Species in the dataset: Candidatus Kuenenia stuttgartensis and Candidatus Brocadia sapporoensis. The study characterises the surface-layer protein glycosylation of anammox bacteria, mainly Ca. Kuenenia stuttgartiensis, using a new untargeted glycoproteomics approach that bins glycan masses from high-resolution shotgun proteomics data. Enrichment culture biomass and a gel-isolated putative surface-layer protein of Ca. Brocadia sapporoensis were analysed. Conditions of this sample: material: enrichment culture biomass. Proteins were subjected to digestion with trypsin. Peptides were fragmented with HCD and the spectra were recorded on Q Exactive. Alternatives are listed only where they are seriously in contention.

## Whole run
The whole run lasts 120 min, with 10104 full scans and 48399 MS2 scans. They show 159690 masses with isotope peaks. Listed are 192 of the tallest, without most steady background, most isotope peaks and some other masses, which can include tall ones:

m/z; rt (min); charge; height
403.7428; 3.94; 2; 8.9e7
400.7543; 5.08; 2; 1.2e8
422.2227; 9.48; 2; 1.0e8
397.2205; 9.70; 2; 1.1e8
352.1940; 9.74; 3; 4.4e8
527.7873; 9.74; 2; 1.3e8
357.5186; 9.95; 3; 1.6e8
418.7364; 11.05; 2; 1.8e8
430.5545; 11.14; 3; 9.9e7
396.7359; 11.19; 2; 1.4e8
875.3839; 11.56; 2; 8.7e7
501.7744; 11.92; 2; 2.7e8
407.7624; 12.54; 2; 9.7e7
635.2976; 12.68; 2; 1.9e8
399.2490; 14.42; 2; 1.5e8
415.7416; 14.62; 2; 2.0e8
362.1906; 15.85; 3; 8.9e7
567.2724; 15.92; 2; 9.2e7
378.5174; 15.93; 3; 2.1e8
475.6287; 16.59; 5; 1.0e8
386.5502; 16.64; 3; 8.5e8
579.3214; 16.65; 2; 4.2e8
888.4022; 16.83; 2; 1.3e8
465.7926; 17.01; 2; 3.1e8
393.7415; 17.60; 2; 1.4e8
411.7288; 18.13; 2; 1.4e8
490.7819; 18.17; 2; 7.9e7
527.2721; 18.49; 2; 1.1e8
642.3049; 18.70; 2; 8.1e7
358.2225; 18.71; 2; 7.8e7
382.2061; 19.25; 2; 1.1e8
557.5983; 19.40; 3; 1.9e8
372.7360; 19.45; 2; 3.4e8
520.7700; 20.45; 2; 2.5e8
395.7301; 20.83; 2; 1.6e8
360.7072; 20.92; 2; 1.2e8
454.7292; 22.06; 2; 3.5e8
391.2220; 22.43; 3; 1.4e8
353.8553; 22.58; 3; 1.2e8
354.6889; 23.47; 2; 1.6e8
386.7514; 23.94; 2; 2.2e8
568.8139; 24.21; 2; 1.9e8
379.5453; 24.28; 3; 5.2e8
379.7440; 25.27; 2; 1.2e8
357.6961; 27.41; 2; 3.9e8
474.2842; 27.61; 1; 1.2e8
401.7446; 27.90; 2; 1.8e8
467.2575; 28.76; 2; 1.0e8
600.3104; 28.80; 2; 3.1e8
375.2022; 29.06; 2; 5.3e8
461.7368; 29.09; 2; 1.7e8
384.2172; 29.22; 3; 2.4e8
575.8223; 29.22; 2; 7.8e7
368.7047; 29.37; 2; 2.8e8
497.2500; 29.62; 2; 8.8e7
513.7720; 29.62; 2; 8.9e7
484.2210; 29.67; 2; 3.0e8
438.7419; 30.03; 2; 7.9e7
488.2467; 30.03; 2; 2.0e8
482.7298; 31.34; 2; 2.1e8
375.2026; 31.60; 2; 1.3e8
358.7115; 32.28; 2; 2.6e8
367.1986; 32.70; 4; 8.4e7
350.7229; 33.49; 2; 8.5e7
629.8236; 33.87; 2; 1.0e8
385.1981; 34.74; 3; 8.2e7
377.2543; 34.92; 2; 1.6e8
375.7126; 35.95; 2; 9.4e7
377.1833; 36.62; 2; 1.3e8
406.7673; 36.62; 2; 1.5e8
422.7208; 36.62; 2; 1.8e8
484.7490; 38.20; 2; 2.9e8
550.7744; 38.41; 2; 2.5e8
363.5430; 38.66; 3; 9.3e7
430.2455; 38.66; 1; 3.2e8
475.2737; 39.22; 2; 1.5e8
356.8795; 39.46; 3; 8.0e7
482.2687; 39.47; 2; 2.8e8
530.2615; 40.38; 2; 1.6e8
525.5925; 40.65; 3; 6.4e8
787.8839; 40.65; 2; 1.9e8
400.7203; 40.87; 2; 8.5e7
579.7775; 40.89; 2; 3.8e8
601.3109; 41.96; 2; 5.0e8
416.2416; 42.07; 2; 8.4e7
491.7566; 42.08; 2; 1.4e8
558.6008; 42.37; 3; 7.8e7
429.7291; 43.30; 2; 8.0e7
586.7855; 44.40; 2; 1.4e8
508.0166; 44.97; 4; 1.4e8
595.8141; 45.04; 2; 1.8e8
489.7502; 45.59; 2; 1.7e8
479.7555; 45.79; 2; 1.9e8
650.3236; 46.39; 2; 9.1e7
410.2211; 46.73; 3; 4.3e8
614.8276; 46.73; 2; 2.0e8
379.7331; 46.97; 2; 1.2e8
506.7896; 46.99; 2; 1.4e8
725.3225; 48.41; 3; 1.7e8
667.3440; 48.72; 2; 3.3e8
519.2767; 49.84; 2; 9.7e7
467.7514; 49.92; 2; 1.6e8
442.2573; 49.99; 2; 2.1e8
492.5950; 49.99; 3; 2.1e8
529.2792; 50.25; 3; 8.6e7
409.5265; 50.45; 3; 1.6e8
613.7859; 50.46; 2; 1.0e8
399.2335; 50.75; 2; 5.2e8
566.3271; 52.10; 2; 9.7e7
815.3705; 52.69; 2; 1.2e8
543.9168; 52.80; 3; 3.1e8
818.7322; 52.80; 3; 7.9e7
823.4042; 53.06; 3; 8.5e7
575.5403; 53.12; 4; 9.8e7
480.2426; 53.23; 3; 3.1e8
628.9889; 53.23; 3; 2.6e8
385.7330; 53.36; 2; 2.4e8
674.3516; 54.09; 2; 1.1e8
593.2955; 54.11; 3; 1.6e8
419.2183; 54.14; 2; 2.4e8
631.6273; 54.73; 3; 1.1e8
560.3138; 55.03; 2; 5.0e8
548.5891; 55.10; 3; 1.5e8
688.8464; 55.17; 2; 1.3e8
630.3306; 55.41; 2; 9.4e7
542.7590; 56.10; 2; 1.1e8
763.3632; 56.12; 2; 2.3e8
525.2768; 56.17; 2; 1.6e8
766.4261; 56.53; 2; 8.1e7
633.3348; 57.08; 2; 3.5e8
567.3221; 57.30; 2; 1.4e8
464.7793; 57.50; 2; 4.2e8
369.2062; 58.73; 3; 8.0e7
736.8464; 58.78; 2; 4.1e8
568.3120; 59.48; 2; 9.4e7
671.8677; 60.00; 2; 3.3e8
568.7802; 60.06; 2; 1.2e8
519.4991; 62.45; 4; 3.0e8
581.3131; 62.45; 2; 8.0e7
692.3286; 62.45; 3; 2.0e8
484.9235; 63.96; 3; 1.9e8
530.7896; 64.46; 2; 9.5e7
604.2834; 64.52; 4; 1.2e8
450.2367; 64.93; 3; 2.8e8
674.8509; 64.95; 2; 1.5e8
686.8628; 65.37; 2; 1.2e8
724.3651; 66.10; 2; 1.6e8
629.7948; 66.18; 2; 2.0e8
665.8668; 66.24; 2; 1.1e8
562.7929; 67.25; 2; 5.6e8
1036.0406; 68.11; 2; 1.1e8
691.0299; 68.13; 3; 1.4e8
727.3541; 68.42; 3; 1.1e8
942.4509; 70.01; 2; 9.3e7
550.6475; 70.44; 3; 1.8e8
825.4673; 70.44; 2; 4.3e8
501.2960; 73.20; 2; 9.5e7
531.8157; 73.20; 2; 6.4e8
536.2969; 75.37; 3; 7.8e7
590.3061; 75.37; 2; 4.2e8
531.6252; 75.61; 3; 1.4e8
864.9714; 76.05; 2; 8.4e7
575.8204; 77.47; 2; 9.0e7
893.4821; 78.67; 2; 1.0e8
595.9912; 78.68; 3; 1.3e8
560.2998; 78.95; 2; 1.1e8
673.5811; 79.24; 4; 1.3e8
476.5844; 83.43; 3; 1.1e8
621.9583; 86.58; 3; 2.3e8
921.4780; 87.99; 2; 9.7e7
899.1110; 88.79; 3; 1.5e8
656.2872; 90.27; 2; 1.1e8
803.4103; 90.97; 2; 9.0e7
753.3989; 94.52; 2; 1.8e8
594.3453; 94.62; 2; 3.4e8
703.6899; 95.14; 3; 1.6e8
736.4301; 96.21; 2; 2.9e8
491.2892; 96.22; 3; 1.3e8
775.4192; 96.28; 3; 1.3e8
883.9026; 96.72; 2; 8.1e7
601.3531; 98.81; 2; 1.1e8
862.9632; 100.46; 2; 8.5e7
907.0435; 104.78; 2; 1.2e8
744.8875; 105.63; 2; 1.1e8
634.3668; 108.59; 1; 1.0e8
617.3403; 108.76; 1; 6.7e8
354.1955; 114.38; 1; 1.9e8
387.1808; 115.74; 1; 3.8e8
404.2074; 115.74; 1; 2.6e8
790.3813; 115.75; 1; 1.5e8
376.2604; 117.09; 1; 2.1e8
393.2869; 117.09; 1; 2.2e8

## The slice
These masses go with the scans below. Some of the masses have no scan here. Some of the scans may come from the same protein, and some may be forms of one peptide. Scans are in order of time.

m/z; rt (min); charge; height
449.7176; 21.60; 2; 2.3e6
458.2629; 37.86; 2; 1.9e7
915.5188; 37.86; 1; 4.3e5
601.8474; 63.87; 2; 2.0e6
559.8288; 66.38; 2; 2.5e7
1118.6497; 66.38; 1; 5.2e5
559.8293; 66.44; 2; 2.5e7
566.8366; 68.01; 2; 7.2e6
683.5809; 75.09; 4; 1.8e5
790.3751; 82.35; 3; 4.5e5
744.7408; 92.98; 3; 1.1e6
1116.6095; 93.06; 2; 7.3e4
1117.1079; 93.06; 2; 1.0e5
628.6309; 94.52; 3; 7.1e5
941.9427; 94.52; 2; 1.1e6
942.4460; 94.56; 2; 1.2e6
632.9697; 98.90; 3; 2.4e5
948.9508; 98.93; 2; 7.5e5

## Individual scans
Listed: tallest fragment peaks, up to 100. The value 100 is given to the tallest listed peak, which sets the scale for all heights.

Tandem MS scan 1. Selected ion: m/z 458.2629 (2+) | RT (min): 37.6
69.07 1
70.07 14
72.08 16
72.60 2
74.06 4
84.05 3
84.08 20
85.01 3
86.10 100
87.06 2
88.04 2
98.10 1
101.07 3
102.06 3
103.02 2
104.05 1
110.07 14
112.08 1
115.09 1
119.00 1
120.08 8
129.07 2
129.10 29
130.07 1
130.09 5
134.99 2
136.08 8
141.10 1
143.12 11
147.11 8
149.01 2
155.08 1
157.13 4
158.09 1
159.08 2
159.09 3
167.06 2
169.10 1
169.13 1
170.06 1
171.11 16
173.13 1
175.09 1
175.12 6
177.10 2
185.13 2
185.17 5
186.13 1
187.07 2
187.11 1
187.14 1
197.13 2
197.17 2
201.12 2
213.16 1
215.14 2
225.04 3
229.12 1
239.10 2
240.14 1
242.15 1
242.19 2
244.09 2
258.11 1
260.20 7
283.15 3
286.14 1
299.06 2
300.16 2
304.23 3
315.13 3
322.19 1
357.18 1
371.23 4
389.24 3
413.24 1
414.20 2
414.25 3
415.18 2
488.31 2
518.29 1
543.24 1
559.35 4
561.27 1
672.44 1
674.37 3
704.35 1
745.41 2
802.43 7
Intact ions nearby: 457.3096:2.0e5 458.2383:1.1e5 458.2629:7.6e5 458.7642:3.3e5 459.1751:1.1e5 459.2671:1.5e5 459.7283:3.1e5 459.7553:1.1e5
Assignment: LGADAVELK
Probability correct: 99%
What each peak is: 147.11 -> y1+, 260.20 -> y2+, 389.24 -> y3+, 488.31 -> y4+, 559.35 -> y5+, 674.37 -> y6+, 745.41 -> y7+, 802.43 -> y8+, 171.11 -> b2+, 242.15 -> b3+, 357.18 -> b4+, 129.10 -> y1-H2O+, 130.09 -> y1-NH3+, 242.19 -> y2-H2O+, 371.23 -> y3-H2O+, 143.12 -> a2+, 101.07 -> int GA-CO, 129.07 -> int GA, 159.08 -> int AD-CO, 187.07 -> int AD, 201.12 -> int VE-CO, 229.12 -> int VE, 244.09 -> int GAD, 258.11 -> int ADA, 286.14 -> int DAV, 300.16 -> int AVE, 315.13 -> int GADA, 413.24 -> int AVEL, 415.18 -> int DAVE, 72.08 -> immonium V, 84.05 -> immonium E-H2O, 84.08 -> immonium K-NH3, 86.10 -> immonium L/I, 88.04 -> immonium D, 102.06 -> immonium E

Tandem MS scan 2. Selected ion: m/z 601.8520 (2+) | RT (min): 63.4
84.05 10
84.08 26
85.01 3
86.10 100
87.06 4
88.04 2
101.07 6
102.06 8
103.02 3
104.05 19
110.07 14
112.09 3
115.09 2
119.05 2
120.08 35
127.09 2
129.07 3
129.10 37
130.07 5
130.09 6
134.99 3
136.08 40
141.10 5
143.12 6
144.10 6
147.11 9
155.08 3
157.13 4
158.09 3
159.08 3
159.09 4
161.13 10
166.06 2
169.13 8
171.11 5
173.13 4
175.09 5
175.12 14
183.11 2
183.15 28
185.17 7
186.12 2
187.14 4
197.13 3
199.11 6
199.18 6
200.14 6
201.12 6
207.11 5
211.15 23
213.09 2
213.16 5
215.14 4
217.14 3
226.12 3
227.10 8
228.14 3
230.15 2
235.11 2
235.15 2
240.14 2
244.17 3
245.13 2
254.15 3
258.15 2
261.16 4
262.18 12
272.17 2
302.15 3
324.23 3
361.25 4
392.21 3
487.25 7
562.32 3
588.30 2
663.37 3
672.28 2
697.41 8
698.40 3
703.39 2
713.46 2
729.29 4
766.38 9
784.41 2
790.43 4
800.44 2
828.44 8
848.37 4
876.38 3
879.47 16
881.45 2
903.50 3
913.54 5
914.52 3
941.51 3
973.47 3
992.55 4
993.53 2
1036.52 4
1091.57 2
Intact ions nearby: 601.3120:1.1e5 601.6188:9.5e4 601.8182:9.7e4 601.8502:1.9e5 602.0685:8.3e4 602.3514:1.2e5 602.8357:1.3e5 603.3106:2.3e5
Assignment: IPIICTGLGSTK
Probability correct: 85%
What each peak is: 147.11 -> y1+, 392.21 -> y4+, 562.32 -> y6+, 663.37 -> y7+, 766.38 -> y8+, 879.47 -> y9+, 992.55 -> y10+, 211.15 -> b2+, 324.23 -> b3+, 698.40 -> b7+, 129.10 -> y1-H2O+, 130.09 -> y1-NH3+, 230.15 -> y2-H2O+, 183.15 -> a2+, 228.14 -> int GLG, 240.14 -> int LGS-H2O, 258.15 -> int LGS, 84.08 -> immonium K-NH3, 86.10 -> immonium L/I

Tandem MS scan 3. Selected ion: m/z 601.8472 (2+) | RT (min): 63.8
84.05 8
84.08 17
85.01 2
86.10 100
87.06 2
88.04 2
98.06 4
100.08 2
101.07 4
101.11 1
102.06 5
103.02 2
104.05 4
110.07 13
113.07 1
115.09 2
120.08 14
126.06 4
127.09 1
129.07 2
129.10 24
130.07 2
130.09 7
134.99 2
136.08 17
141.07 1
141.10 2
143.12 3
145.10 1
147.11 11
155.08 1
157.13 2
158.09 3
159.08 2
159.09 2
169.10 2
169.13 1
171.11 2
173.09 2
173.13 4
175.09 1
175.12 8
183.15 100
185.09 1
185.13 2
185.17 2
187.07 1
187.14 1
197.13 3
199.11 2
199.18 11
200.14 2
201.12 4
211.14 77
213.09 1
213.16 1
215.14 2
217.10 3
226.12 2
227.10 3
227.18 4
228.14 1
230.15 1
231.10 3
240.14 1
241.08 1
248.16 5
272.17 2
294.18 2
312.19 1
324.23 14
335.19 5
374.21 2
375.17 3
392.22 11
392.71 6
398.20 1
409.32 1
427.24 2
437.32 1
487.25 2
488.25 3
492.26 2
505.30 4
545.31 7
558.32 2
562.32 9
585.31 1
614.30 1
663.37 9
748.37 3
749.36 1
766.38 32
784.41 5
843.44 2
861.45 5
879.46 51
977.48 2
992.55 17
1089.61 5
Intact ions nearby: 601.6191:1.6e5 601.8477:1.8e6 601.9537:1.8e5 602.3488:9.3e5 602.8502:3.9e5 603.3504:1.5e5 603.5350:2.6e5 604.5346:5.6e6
The same precursor as scan 2 and at about the same time. The peaks in common include that scan's b3+, y1+, y4+, y6+, y7+, y8+, y9+ and y10+.
Assignment: IPIICTGLGSTK
Probability correct: 99%
What each peak is: 147.11 -> y1+, 248.16 -> y2+, 335.19 -> y3+, 392.22 -> y4+, 505.30 -> y5+, 562.32 -> y6+, 663.37 -> y7+, 766.38 -> y8+, 879.46 -> y9+, 992.55 -> y10+, 1089.61 -> y11+, 545.31 -> y11++, 211.14 -> b2+, 324.23 -> b3+, 437.32 -> b4+, 129.10 -> y1-H2O+, 130.09 -> y1-NH3+, 230.15 -> y2-H2O+, 748.37 -> y8-H2O+, 861.45 -> y9-H2O+, 183.15 -> a2+, 409.32 -> a4+, 141.07 -> int TG-H2O, 143.12 -> int GL-CO, 159.08 -> int TG, 171.11 -> int GL, 199.18 -> int II-CO, 217.10 -> int IC, 227.18 -> int II, 228.14 -> int GLG, 375.17 -> int ICTG, 427.24 -> int PIIC, 585.31 -> int PIICTG, 84.08 -> immonium K-NH3, 86.10 -> immonium L/I, 101.11 -> immonium K

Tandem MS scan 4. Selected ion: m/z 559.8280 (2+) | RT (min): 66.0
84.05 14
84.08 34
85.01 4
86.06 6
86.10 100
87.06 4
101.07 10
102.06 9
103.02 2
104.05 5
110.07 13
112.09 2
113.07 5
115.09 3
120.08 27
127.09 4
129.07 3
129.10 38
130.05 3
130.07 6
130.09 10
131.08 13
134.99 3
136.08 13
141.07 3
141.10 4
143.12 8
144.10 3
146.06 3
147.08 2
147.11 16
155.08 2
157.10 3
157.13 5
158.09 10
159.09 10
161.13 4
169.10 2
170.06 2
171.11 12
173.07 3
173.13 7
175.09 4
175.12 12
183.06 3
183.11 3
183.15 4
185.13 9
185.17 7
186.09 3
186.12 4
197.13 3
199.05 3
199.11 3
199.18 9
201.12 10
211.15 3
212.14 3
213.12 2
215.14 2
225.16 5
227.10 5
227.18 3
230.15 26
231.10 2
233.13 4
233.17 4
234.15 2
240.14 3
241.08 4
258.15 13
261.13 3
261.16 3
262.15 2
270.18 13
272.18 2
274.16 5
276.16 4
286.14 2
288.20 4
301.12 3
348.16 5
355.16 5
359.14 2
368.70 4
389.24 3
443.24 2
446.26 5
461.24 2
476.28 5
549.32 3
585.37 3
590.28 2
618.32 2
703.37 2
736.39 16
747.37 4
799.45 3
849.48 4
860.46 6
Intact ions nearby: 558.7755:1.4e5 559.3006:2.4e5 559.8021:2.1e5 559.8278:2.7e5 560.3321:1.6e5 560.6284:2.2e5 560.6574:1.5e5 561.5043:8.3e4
Assignment: LGVLPYSLEK
Probability correct: 99%
What each peak is: 147.11 -> y1+, 276.16 -> y2+, 389.24 -> y3+, 476.28 -> y4+, 736.39 -> y6+, 368.70 -> y6++, 849.48 -> y7+, 171.11 -> b2+, 270.18 -> b3+, 129.10 -> y1-H2O+, 130.09 -> y1-NH3+, 258.15 -> y2-H2O+, 143.12 -> a2+, 348.16 -> int PYS, 461.24 -> int LPYS, 590.28 -> int PYSLE, 84.05 -> immonium E-H2O, 84.08 -> immonium K-NH3, 86.10 -> immonium L/I, 102.06 -> immonium E, 136.08 -> immonium Y

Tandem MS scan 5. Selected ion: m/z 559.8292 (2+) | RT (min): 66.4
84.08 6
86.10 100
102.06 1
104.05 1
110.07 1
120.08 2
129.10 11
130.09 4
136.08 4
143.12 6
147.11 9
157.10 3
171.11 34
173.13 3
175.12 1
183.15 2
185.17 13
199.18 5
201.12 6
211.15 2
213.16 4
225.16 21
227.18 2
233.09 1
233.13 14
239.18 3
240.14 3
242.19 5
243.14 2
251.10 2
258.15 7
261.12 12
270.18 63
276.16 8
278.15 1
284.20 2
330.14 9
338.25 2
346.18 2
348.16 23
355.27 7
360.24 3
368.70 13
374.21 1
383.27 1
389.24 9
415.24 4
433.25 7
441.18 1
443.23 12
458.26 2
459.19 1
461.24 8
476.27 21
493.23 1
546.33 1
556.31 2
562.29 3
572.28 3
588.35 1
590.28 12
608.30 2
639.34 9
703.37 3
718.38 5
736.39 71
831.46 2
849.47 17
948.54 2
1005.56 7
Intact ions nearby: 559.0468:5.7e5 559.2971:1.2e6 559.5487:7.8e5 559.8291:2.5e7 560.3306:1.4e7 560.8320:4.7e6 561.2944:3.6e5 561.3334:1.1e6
The same precursor as scan 4 and at about the same time. The peaks in common include scan 4's b3+, y1+, y2+, y3+, y4+, y6+, y6++ and y7+.
Assignment: LGVLPYSLEK
Probability correct: 99%
What each peak is: 147.11 -> y1+, 276.16 -> y2+, 389.24 -> y3+, 476.27 -> y4+, 639.34 -> y5+, 736.39 -> y6+, 368.70 -> y6++, 849.47 -> y7+, 948.54 -> y8+, 1005.56 -> y9+, 171.11 -> b2+, 270.18 -> b3+, 383.27 -> b4+, 129.10 -> y1-H2O+, 130.09 -> y1-NH3+, 258.15 -> y2-H2O+, 458.26 -> y4-H2O+, 718.38 -> y6-H2O+, 831.46 -> y7-H2O+, 143.12 -> a2+, 242.19 -> a3+, 355.27 -> a4+, 157.10 -> int GV, 173.13 -> int SL-CO, 183.15 -> int LP-CO, 185.17 -> int VL-CO, 201.12 -> int SL, 211.15 -> int LP, 213.16 -> int VL, 233.09 -> int YS-H2O, 233.13 -> int PY-CO, 243.14 -> int LE, 251.10 -> int YS, 261.12 -> int PY, 348.16 -> int PYS, 374.21 -> int LPY, 461.24 -> int LPYS, 493.23 -> int YSLE, 590.28 -> int PYSLE, 84.08 -> immonium K-NH3, 86.10 -> immonium L/I, 102.06 -> immonium E, 136.08 -> immonium Y

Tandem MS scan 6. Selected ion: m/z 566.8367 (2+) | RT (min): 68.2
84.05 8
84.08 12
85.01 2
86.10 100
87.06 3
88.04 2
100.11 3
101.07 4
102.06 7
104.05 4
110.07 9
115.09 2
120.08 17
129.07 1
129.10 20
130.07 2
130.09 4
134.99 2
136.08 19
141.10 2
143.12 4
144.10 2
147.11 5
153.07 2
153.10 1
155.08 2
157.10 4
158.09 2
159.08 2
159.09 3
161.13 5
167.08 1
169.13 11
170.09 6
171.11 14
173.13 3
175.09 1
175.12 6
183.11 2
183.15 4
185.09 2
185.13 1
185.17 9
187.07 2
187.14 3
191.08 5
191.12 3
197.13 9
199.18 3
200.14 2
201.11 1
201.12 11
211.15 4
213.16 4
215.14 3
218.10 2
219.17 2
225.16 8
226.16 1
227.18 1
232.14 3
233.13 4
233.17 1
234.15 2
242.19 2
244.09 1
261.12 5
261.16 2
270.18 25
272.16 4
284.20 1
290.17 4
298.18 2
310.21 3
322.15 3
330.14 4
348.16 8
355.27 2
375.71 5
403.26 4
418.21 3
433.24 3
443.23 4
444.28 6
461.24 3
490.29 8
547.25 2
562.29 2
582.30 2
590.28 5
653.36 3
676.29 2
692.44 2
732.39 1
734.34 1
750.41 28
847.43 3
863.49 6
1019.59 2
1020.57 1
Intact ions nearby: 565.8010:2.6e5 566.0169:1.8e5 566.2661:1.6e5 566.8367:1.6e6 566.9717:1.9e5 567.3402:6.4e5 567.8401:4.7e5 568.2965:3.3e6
Compared with scan 5, the neutral mass is about 14.01 Da heavier. Shared peaks include scan 5's b2+, b3+ and y1+. Moved by the same mass: scan 5's y2+ to 290.17, y3+ to 403.26, y4+ to 490.29, y5+ to 653.36, y6+ to 750.41.
Assignment: LGVLPYSLE[Methyl]K
Probability correct: 90%
What each peak is: 147.11 -> y1+, 290.17 -> y2+, 403.26 -> y3+, 490.29 -> y4+, 653.36 -> y5+, 750.41 -> y6+, 375.71 -> y6++, 863.49 -> y7+, 1019.59 -> y9+, 171.11 -> b2+, 270.18 -> b3+, 129.10 -> y1-H2O+, 130.09 -> y1-NH3+, 272.16 -> y2-H2O+, 153.10 -> b2-H2O+, 143.12 -> a2+, 242.19 -> a3+, 157.10 -> int GV, 173.13 -> int SL-CO, 183.11 -> int SL-H2O, 183.15 -> int LP-CO, 185.17 -> int VL-CO, 201.12 -> int SL, 211.15 -> int LP, 213.16 -> int VL, 233.13 -> int PY-CO, 261.12 -> int PY, 310.21 -> int VLP, 330.14 -> int PYS-H2O, 348.16 -> int PYS, 461.24 -> int LPYS, 84.08 -> immonium K-NH3, 86.10 -> immonium L/I, 136.08 -> immonium Y

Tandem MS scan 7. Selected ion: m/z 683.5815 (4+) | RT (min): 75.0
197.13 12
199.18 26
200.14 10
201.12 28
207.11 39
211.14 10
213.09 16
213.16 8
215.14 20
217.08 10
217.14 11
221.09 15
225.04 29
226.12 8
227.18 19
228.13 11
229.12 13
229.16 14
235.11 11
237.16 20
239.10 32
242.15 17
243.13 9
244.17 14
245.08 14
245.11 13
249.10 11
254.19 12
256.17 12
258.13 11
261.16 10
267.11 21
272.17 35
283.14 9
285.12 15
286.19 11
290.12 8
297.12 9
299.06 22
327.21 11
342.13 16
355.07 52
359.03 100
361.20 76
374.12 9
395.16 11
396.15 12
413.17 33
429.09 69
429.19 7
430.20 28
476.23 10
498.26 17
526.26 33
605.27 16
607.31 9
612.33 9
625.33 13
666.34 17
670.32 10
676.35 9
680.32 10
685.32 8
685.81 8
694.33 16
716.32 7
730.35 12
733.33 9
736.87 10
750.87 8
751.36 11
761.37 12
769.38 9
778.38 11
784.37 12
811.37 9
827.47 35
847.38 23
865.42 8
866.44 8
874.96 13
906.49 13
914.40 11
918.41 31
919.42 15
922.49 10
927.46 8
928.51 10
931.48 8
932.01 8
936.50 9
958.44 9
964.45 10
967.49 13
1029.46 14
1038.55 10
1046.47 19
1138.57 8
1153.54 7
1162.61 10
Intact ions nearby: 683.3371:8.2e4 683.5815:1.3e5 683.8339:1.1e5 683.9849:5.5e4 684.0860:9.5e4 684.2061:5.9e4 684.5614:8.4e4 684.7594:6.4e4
Assignment: SFKDNQKDGYGFIAIQANQEDWR as its M+1 isotope
Probability correct: 90%
What each peak is: 361.20 -> y2+, 476.23 -> y3+, 605.27 -> y4+, 733.33 -> y5+, 847.38 -> y6+, 918.41 -> y7+, 1046.47 -> y8+, 235.11 -> b2+, 694.33 -> b12++, 750.87 -> b13++, 1029.46 -> y8-NH3+, 736.87 -> y12-H2O++, 685.32 -> b12-H2O++, 685.81 -> b12-NH3++, 207.11 -> a2+

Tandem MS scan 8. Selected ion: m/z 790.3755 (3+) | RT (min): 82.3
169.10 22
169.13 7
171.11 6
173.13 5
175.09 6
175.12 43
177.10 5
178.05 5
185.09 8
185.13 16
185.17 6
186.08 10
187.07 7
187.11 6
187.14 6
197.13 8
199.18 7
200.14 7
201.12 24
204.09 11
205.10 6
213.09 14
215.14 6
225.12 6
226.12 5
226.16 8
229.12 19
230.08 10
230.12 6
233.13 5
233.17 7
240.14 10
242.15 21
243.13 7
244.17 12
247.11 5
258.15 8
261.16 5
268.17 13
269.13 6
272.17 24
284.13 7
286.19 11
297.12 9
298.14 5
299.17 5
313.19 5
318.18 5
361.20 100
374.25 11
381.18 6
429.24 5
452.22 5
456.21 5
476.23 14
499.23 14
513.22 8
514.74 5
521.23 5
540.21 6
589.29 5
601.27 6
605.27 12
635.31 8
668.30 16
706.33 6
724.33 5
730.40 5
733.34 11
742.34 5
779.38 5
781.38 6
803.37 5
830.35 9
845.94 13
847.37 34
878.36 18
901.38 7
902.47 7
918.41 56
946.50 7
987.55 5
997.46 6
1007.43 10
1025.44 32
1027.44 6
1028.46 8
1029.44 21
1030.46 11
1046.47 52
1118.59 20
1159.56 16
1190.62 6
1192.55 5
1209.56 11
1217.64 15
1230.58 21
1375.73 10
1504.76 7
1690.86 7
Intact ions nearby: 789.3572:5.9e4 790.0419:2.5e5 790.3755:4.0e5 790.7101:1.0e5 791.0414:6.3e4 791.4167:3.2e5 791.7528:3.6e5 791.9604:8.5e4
Assignment: DNQKDGYGFIAIQANQEDWR as its M+1 isotope
Probability correct: 99%
What each peak is: 175.12 -> y1+, 361.20 -> y2+, 476.23 -> y3+, 605.27 -> y4+, 733.34 -> y5+, 847.37 -> y6+, 918.41 -> y7+, 1046.47 -> y8+, 1159.56 -> y9+, 1230.58 -> y10+, 230.08 -> b2+, 601.27 -> b5+, 878.36 -> b8+, 1025.44 -> b9+, 513.22 -> b9++, 1209.56 -> b11+, 830.35 -> y6-NH3+, 901.38 -> y7-NH3+, 1028.46 -> y8-H2O+, 1029.44 -> y8-NH3+, 514.74 -> y8-H2O++, 997.46 -> y17-NH3++, 1007.43 -> b9-H2O+, 1192.55 -> b11-NH3+, 177.10 -> int GF-CO, 185.13 -> int IA, 205.10 -> int GF, 233.17 -> int FI-CO, 242.15 -> int IQ, 261.16 -> int FI, 313.19 -> int AIQ, 318.18 -> int GFI

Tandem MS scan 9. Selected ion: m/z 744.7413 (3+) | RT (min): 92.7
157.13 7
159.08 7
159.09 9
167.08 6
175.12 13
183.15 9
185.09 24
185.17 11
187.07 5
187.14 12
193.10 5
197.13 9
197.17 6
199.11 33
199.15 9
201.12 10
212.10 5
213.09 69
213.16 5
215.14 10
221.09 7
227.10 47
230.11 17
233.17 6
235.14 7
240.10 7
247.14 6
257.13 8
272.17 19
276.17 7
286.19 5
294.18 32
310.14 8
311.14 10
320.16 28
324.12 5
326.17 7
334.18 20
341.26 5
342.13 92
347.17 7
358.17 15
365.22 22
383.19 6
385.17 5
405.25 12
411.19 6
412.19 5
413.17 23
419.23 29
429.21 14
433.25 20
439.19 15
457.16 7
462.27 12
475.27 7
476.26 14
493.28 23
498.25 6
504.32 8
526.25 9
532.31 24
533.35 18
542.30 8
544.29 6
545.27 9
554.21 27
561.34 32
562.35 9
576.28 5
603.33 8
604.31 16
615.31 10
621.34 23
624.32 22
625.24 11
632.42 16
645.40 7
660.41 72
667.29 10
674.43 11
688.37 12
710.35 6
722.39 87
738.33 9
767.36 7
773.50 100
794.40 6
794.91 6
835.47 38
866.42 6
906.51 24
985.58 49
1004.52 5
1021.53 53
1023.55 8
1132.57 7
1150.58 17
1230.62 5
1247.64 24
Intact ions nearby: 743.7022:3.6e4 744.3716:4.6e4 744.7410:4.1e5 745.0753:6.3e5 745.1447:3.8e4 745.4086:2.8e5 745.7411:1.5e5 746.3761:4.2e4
Assignment: KLGYVVIPDPEDALTQQAFK
Probability correct: 99%
What each peak is: 294.18 -> y2+, 365.22 -> y3+, 493.28 -> y4+, 247.14 -> y4++, 621.34 -> y5+, 722.39 -> y6+, 835.47 -> y7+, 906.51 -> y8+, 1021.53 -> y9+, 1150.58 -> y10+, 1247.64 -> y11+, 624.32 -> y11++, 462.27 -> b4+, 561.34 -> b5+, 660.41 -> b6+, 773.50 -> b7+, 985.58 -> b9+, 276.17 -> y2-H2O+, 475.27 -> y4-H2O+, 476.26 -> y4-NH3+, 604.31 -> y5-NH3+, 1132.57 -> y10-H2O+, 615.31 -> y11-H2O++, 533.35 -> a5+, 632.42 -> a6+, 159.08 -> int DA-CO, 185.09 -> int PD-CO, 185.17 -> int VI-CO, 187.07 -> int DA, 187.14 -> int LT-CO, 193.10 -> int GY-CO, 197.13 -> int LT-H2O, 199.11 -> int PE-CO, 199.15 -> int VV, 212.10 -> int TQ-H2O, 213.09 -> int PD, 213.16 -> int VI, 215.14 -> int LT, 221.09 -> int GY, 227.10 -> int PE, 230.11 -> int TQ, 257.13 -> int QQ, 310.14 -> int PDP, 320.16 -> int GYV, 324.12 -> int DPE-H2O, 326.17 -> int IPD, 334.18 -> int LGY, 342.13 -> int DPE, 347.17 -> int QAF, 358.17 -> int TQQ, 413.17 -> int PEDA, 419.23 -> int GYVV, 429.21 -> int TQQA, 433.25 -> int LGYV, 439.19 -> int PDPE, 457.16 -> int DPED, 526.25 -> int PEDAL, 554.21 -> int PDPED

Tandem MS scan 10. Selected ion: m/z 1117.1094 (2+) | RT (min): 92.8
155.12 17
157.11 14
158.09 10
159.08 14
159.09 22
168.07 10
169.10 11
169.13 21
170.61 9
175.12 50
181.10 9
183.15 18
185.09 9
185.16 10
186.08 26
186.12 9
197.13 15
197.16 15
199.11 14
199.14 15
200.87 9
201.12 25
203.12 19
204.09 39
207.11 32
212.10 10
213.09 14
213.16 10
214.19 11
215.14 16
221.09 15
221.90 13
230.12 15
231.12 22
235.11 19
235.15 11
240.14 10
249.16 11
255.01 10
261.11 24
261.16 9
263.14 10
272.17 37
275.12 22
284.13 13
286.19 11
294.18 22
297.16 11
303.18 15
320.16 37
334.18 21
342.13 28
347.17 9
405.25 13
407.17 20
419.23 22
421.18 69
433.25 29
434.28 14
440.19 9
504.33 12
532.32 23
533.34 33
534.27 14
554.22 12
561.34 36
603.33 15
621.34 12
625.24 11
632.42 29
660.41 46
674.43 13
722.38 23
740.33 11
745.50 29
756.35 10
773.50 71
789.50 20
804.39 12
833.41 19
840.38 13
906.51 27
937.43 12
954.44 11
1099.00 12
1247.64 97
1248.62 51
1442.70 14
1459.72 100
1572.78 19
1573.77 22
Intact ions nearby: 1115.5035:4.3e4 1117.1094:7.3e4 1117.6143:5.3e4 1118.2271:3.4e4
Assignment: KLGYVVIPDPEDALTQQAFK as its M+1 isotope
Probability correct: 90%
What each peak is: 294.18 -> y2+, 621.34 -> y5+, 722.38 -> y6+, 906.51 -> y8+, 1247.64 -> y11+, 1459.72 -> y13+, 1572.78 -> y14+, 561.34 -> b5+, 660.41 -> b6+, 773.50 -> b7+, 1442.70 -> y13-NH3+, 214.19 -> a2+, 533.34 -> a5+, 632.42 -> a6+, 745.50 -> a7+, 320.16 -> int GYV, 334.18 -> int LGY, 342.13 -> int DPE, 347.17 -> int QAF, 419.23 -> int GYVV, 433.25 -> int LGYV, 1573.77 -> y14+ M+1

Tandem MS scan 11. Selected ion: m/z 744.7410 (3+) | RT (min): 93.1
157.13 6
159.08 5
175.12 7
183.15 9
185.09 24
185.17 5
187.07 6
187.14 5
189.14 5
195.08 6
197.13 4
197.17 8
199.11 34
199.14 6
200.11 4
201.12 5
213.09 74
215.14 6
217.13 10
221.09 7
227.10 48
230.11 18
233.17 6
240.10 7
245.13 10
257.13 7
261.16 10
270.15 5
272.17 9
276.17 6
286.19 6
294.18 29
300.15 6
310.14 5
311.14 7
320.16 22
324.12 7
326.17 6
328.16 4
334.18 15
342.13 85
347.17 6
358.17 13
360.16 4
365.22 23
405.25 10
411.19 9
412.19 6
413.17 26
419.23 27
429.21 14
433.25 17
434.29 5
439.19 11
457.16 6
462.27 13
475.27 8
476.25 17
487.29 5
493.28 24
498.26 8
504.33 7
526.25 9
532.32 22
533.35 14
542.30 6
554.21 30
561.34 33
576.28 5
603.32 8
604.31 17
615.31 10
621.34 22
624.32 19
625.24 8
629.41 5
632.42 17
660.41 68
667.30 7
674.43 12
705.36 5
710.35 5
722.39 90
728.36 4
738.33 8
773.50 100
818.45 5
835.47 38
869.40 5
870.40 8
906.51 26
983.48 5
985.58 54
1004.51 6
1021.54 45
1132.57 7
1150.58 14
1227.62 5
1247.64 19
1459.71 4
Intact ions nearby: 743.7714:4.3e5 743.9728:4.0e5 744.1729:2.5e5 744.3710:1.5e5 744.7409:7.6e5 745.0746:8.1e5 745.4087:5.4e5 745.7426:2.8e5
Same precursor as scan 9 and at about the same time. Recurring here: scan 9's y5+, y6+, y7+, y8+, y9+, y10+, y11+ and y11++.
Assignment: KLGYVVIPDPEDALTQQAFK
Probability correct: 99%
What each peak is: 294.18 -> y2+, 365.22 -> y3+, 493.28 -> y4+, 621.34 -> y5+, 722.39 -> y6+, 835.47 -> y7+, 906.51 -> y8+, 1021.54 -> y9+, 1150.58 -> y10+, 1247.64 -> y11+, 624.32 -> y11++, 1459.71 -> y13+, 462.27 -> b4+, 561.34 -> b5+, 660.41 -> b6+, 773.50 -> b7+, 985.58 -> b9+, 276.17 -> y2-H2O+, 476.25 -> y4-NH3+, 604.31 -> y5-NH3+, 705.36 -> y6-NH3+, 818.45 -> y7-NH3+, 1004.51 -> y9-NH3+, 1132.57 -> y10-H2O+, 615.31 -> y11-H2O++, 533.35 -> a5+, 632.42 -> a6+, 159.08 -> int DA-CO, 185.09 -> int PD-CO, 187.07 -> int DA, 187.14 -> int LT-CO, 197.13 -> int LT-H2O, 199.11 -> int PE-CO, 199.14 -> int VV, 200.11 -> int QA, 213.09 -> int PD, 215.14 -> int LT, 221.09 -> int GY, 227.10 -> int PE, 230.11 -> int TQ, 257.13 -> int QQ, 310.14 -> int PDP, 320.16 -> int GYV, 324.12 -> int DPE-H2O, 326.17 -> int IPD, 328.16 -> int QQA, 334.18 -> int LGY, 342.13 -> int DPE, 347.17 -> int QAF, 358.17 -> int TQQ, 413.17 -> int PEDA, 419.23 -> int GYVV, 429.21 -> int TQQA, 433.25 -> int LGYV, 439.19 -> int PDPE, 457.16 -> int DPED, 526.25 -> int PEDAL, 554.21 -> int PDPED

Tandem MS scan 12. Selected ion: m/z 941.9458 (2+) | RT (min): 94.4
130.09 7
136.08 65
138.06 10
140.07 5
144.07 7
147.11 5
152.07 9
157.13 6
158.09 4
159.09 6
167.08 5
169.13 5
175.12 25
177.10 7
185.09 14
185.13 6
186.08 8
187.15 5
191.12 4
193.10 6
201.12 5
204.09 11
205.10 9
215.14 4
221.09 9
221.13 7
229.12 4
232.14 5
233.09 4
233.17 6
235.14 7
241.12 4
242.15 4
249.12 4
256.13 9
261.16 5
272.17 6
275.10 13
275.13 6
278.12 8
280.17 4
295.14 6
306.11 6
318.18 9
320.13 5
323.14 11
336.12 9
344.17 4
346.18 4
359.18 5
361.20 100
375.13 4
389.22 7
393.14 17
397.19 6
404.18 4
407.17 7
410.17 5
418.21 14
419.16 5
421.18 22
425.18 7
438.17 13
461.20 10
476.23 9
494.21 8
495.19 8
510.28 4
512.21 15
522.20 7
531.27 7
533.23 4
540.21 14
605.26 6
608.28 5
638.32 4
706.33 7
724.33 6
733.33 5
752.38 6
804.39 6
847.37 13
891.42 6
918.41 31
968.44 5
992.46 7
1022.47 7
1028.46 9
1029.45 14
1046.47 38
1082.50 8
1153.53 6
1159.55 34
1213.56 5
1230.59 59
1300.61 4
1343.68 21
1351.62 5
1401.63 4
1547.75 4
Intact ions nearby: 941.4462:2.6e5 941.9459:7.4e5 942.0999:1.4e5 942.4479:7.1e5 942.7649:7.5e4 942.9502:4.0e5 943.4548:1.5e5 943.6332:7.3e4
Assignment: DGYGFIAIQANQEDWR
Probability correct: 99%
What each peak is: 175.12 -> y1+, 361.20 -> y2+, 476.23 -> y3+, 733.33 -> y5+, 847.37 -> y6+, 918.41 -> y7+, 1046.47 -> y8+, 1159.55 -> y9+, 1230.59 -> y10+, 1343.68 -> y11+, 336.12 -> b3+, 393.14 -> b4+, 540.21 -> b5+, 724.33 -> b7+, 158.09 -> y1-NH3+, 344.17 -> y2-NH3+, 1028.46 -> y8-H2O+, 1029.45 -> y8-NH3+, 1213.56 -> y10-NH3+, 375.13 -> b4-H2O+, 522.20 -> b5-H2O+, 706.33 -> b7-H2O+, 512.21 -> a5+, 157.13 -> int IA-CO, 177.10 -> int GF-CO, 185.13 -> int IA, 193.10 -> int GY-CO, 205.10 -> int GF, 221.09 -> int GY, 233.17 -> int FI-CO, 242.15 -> int IQ, 261.16 -> int FI, 278.12 -> int GYG, 318.18 -> int GFI, 389.22 -> int GFIA, 425.18 -> int GYGF, 136.08 -> immonium Y, 159.09 -> immonium W

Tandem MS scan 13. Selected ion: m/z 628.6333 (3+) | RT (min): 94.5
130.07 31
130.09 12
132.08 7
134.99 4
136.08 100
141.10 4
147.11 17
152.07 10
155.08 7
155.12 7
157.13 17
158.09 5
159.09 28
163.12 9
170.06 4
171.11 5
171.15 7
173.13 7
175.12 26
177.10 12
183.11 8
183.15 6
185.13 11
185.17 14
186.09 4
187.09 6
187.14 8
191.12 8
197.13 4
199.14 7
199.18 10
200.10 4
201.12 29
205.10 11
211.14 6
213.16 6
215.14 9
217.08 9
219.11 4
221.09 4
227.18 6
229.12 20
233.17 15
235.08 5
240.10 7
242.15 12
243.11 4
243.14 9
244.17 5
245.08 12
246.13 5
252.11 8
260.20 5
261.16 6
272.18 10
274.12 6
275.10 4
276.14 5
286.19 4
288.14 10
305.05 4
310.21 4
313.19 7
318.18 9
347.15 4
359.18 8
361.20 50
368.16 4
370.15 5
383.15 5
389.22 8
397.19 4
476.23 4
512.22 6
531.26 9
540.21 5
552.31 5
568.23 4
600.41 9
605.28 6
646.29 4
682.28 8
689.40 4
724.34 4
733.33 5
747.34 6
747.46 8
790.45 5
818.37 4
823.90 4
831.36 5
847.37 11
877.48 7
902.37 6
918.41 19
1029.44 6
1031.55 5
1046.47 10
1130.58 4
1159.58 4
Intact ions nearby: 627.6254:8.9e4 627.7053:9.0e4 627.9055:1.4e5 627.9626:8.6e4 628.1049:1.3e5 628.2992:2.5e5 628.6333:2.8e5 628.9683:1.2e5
Assignment: DGYGFIAIQANQEDWR as its M+1 isotope
Probability correct: 99%
What each peak is: 175.12 -> y1+, 361.20 -> y2+, 476.23 -> y3+, 605.28 -> y4+, 733.33 -> y5+, 847.37 -> y6+, 918.41 -> y7+, 1046.47 -> y8+, 1159.58 -> y9+, 540.21 -> b5+, 724.34 -> b7+, 158.09 -> y1-NH3+, 1029.44 -> y8-NH3+, 512.22 -> a5+, 313.19 -> int AIQ, 318.18 -> int GFI, 368.16 -> int YGF, 389.22 -> int GFIA, 136.08 -> immonium Y, 159.09 -> immonium W

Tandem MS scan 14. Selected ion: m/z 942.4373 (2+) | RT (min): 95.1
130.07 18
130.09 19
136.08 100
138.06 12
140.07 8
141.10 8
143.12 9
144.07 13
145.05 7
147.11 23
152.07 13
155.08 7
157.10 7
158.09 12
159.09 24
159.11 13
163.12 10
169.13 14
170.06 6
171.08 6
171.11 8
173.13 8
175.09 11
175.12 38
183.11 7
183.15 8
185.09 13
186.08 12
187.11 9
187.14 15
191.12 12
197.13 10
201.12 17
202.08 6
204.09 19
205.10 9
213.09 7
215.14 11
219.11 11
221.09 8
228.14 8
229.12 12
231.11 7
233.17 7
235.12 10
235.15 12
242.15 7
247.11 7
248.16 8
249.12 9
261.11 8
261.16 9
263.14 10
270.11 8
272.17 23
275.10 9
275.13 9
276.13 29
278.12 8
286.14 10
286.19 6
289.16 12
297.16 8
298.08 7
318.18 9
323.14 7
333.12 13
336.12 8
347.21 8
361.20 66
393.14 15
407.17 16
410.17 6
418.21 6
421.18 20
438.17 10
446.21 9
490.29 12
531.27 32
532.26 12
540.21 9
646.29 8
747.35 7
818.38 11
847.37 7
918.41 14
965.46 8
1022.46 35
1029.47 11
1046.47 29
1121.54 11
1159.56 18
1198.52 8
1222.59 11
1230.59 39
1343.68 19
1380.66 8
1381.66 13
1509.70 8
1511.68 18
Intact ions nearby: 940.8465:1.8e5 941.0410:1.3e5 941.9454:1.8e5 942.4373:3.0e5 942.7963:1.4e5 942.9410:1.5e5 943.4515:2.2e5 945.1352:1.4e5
Assignment: DGYGFIAIQANQEDWR as its M+1 isotope
Probability correct: 90%
What each peak is: 175.12 -> y1+, 361.20 -> y2+, 847.37 -> y6+, 918.41 -> y7+, 1046.47 -> y8+, 1159.56 -> y9+, 1230.59 -> y10+, 1343.68 -> y11+, 336.12 -> b3+, 393.14 -> b4+, 540.21 -> b5+, 965.46 -> b9+, 158.09 -> y1-NH3+, 278.12 -> int GYG, 318.18 -> int GFI, 136.08 -> immonium Y, 159.09 -> immonium W

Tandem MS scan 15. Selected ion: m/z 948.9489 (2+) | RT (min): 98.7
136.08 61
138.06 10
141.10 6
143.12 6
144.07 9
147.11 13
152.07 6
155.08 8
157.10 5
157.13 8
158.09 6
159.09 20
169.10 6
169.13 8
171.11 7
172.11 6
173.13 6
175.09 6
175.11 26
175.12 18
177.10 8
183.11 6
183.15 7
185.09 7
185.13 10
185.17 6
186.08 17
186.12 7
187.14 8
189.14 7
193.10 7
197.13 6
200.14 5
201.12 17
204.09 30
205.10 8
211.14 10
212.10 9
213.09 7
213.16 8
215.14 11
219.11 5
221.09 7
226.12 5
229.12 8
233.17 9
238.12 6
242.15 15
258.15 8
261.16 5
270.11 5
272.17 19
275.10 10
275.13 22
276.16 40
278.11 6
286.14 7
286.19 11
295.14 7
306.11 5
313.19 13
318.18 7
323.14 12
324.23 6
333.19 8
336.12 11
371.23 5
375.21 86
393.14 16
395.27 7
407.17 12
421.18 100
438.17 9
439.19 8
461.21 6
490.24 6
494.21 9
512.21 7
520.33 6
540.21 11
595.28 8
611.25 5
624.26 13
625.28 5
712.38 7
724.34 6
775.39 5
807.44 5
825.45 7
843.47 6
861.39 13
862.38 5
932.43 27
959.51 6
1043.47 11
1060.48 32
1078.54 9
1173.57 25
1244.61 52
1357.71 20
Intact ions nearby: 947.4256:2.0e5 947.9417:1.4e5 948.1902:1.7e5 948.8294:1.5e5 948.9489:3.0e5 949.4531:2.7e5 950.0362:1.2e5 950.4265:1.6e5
Against scan 12, the neutral mass is about 14.01 Da heavier. Shared peaks include that scan's b3+, b4+, b5+ and b7+. Moved by the same mass: that scan's y2+ to 375.21, y3+ to 490.24, y6+ to 861.39, y7+ to 932.43, y8+ to 1060.48.
Assignment: DGYGFIAIQANQEDWR[Methyl]
Probability correct: 85%
What each peak is: 189.14 -> y1+, 375.21 -> y2+, 490.24 -> y3+, 861.39 -> y6+, 932.43 -> y7+, 1060.48 -> y8+, 1173.57 -> y9+, 1244.61 -> y10+, 1357.71 -> y11+, 336.12 -> b3+, 393.14 -> b4+, 540.21 -> b5+, 724.34 -> b7+, 172.11 -> y1-NH3+, 1043.47 -> y8-NH3+, 512.21 -> a5+, 278.11 -> int GYG, 313.19 -> int AIQ, 318.18 -> int GFI, 136.08 -> immonium Y, 159.09 -> immonium W

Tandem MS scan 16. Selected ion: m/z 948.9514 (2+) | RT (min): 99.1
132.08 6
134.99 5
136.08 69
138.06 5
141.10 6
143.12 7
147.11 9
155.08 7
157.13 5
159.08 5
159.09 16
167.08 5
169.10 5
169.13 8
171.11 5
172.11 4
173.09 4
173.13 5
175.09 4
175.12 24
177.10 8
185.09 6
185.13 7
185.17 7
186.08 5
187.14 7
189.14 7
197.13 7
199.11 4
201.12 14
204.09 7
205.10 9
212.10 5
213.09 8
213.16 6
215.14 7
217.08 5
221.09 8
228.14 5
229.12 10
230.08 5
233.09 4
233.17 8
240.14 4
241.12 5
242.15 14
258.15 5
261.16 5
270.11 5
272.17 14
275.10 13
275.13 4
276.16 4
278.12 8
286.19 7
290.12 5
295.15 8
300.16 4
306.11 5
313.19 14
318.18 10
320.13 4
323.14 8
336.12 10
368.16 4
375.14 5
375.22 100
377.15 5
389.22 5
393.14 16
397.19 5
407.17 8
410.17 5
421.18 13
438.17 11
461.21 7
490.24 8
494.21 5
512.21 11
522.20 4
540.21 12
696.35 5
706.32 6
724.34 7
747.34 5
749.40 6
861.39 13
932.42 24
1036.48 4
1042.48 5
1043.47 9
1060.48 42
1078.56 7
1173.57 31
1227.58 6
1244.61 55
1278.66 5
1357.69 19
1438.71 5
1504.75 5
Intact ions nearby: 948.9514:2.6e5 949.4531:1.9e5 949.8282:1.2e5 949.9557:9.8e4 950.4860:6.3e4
Same precursor as scan 15 and at about the same time. Shared peaks include that scan's y2+, y3+, y6+, y7+, y8+, y9+, y10+ and y11+.
Assignment: DGYGFIAIQANQEDWR[Methyl]
Probability correct: 85%
What each peak is: 189.14 -> y1+, 375.22 -> y2+, 490.24 -> y3+, 747.34 -> y5+, 861.39 -> y6+, 932.42 -> y7+, 1060.48 -> y8+, 1173.57 -> y9+, 1244.61 -> y10+, 1357.69 -> y11+, 1504.75 -> y12+, 336.12 -> b3+, 393.14 -> b4+, 540.21 -> b5+, 724.34 -> b7+, 172.11 -> y1-NH3+, 1042.48 -> y8-H2O+, 1227.58 -> y10-NH3+, 522.20 -> b5-H2O+, 706.32 -> b7-H2O+, 512.21 -> a5+, 157.13 -> int IA-CO, 177.10 -> int GF-CO, 185.13 -> int IA, 205.10 -> int GF, 221.09 -> int GY, 233.17 -> int FI-CO, 242.15 -> int IQ, 261.16 -> int FI, 278.12 -> int GYG, 313.19 -> int AIQ, 318.18 -> int GFI, 389.22 -> int GFIA, 136.08 -> immonium Y, 159.09 -> immonium W

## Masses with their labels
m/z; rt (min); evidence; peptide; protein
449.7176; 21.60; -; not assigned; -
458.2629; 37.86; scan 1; LGADAVELK; Glutamate synthase (NADPH) large chain (Q1PYI0)
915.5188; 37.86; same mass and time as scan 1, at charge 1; LGADAVELK; Glutamate synthase (NADPH) large chain (Q1PYI0)
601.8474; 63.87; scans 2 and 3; IPIICTGLGSTK; Glutamate synthase (NADPH) large chain (Q1PYI0)
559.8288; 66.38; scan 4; LGVLPYSLEK; Glutamate synthase (NADPH) large chain (Q1PYI0)
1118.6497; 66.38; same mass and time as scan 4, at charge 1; LGVLPYSLEK; Glutamate synthase (NADPH) large chain (Q1PYI0)
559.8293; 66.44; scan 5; LGVLPYSLEK; Glutamate synthase (NADPH) large chain (Q1PYI0)
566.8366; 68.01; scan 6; LGVLPYSLE[Methyl]K; Glutamate synthase (NADPH) large chain (Q1PYI0)
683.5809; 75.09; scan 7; SFKDNQKDGYGFIAIQANQEDWR as its M+1 isotope; Glutamate synthase (NADPH) large chain (Q1PYI0)
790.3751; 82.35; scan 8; DNQKDGYGFIAIQANQEDWR as its M+1 isotope; Glutamate synthase (NADPH) large chain (Q1PYI0)
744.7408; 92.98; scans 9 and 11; KLGYVVIPDPEDALTQQAFK; Glutamate synthase (NADPH) large chain (Q1PYI0)
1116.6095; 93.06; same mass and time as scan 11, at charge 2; KLGYVVIPDPEDALTQQAFK; Glutamate synthase (NADPH) large chain (Q1PYI0)
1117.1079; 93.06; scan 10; KLGYVVIPDPEDALTQQAFK as its M+1 isotope; Glutamate synthase (NADPH) large chain (Q1PYI0)
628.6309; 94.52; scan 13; DGYGFIAIQANQEDWR as its M+1 isotope; Glutamate synthase (NADPH) large chain (Q1PYI0)
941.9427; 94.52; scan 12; DGYGFIAIQANQEDWR; Glutamate synthase (NADPH) large chain (Q1PYI0)
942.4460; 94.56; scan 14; DGYGFIAIQANQEDWR as its M+1 isotope; Glutamate synthase (NADPH) large chain (Q1PYI0)
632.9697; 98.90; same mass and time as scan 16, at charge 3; DGYGFIAIQANQEDWR[Methyl]; Glutamate synthase (NADPH) large chain (Q1PYI0)
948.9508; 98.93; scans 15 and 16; DGYGFIAIQANQEDWR[Methyl]; Glutamate synthase (NADPH) large chain (Q1PYI0)

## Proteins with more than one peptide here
- Scans 1, 2, 3, 4, 5, 6, 7, 8, 9, 10, 11, 12, 13, 14, 15 and 16: 7 peptides of Glutamate synthase (NADPH) large chain (KsCSTR_11170, Q1PYI0, Kuenenia stuttgartiensis). These scans cover residues 113-124, 176-217 and 242-261 of its 525 residues.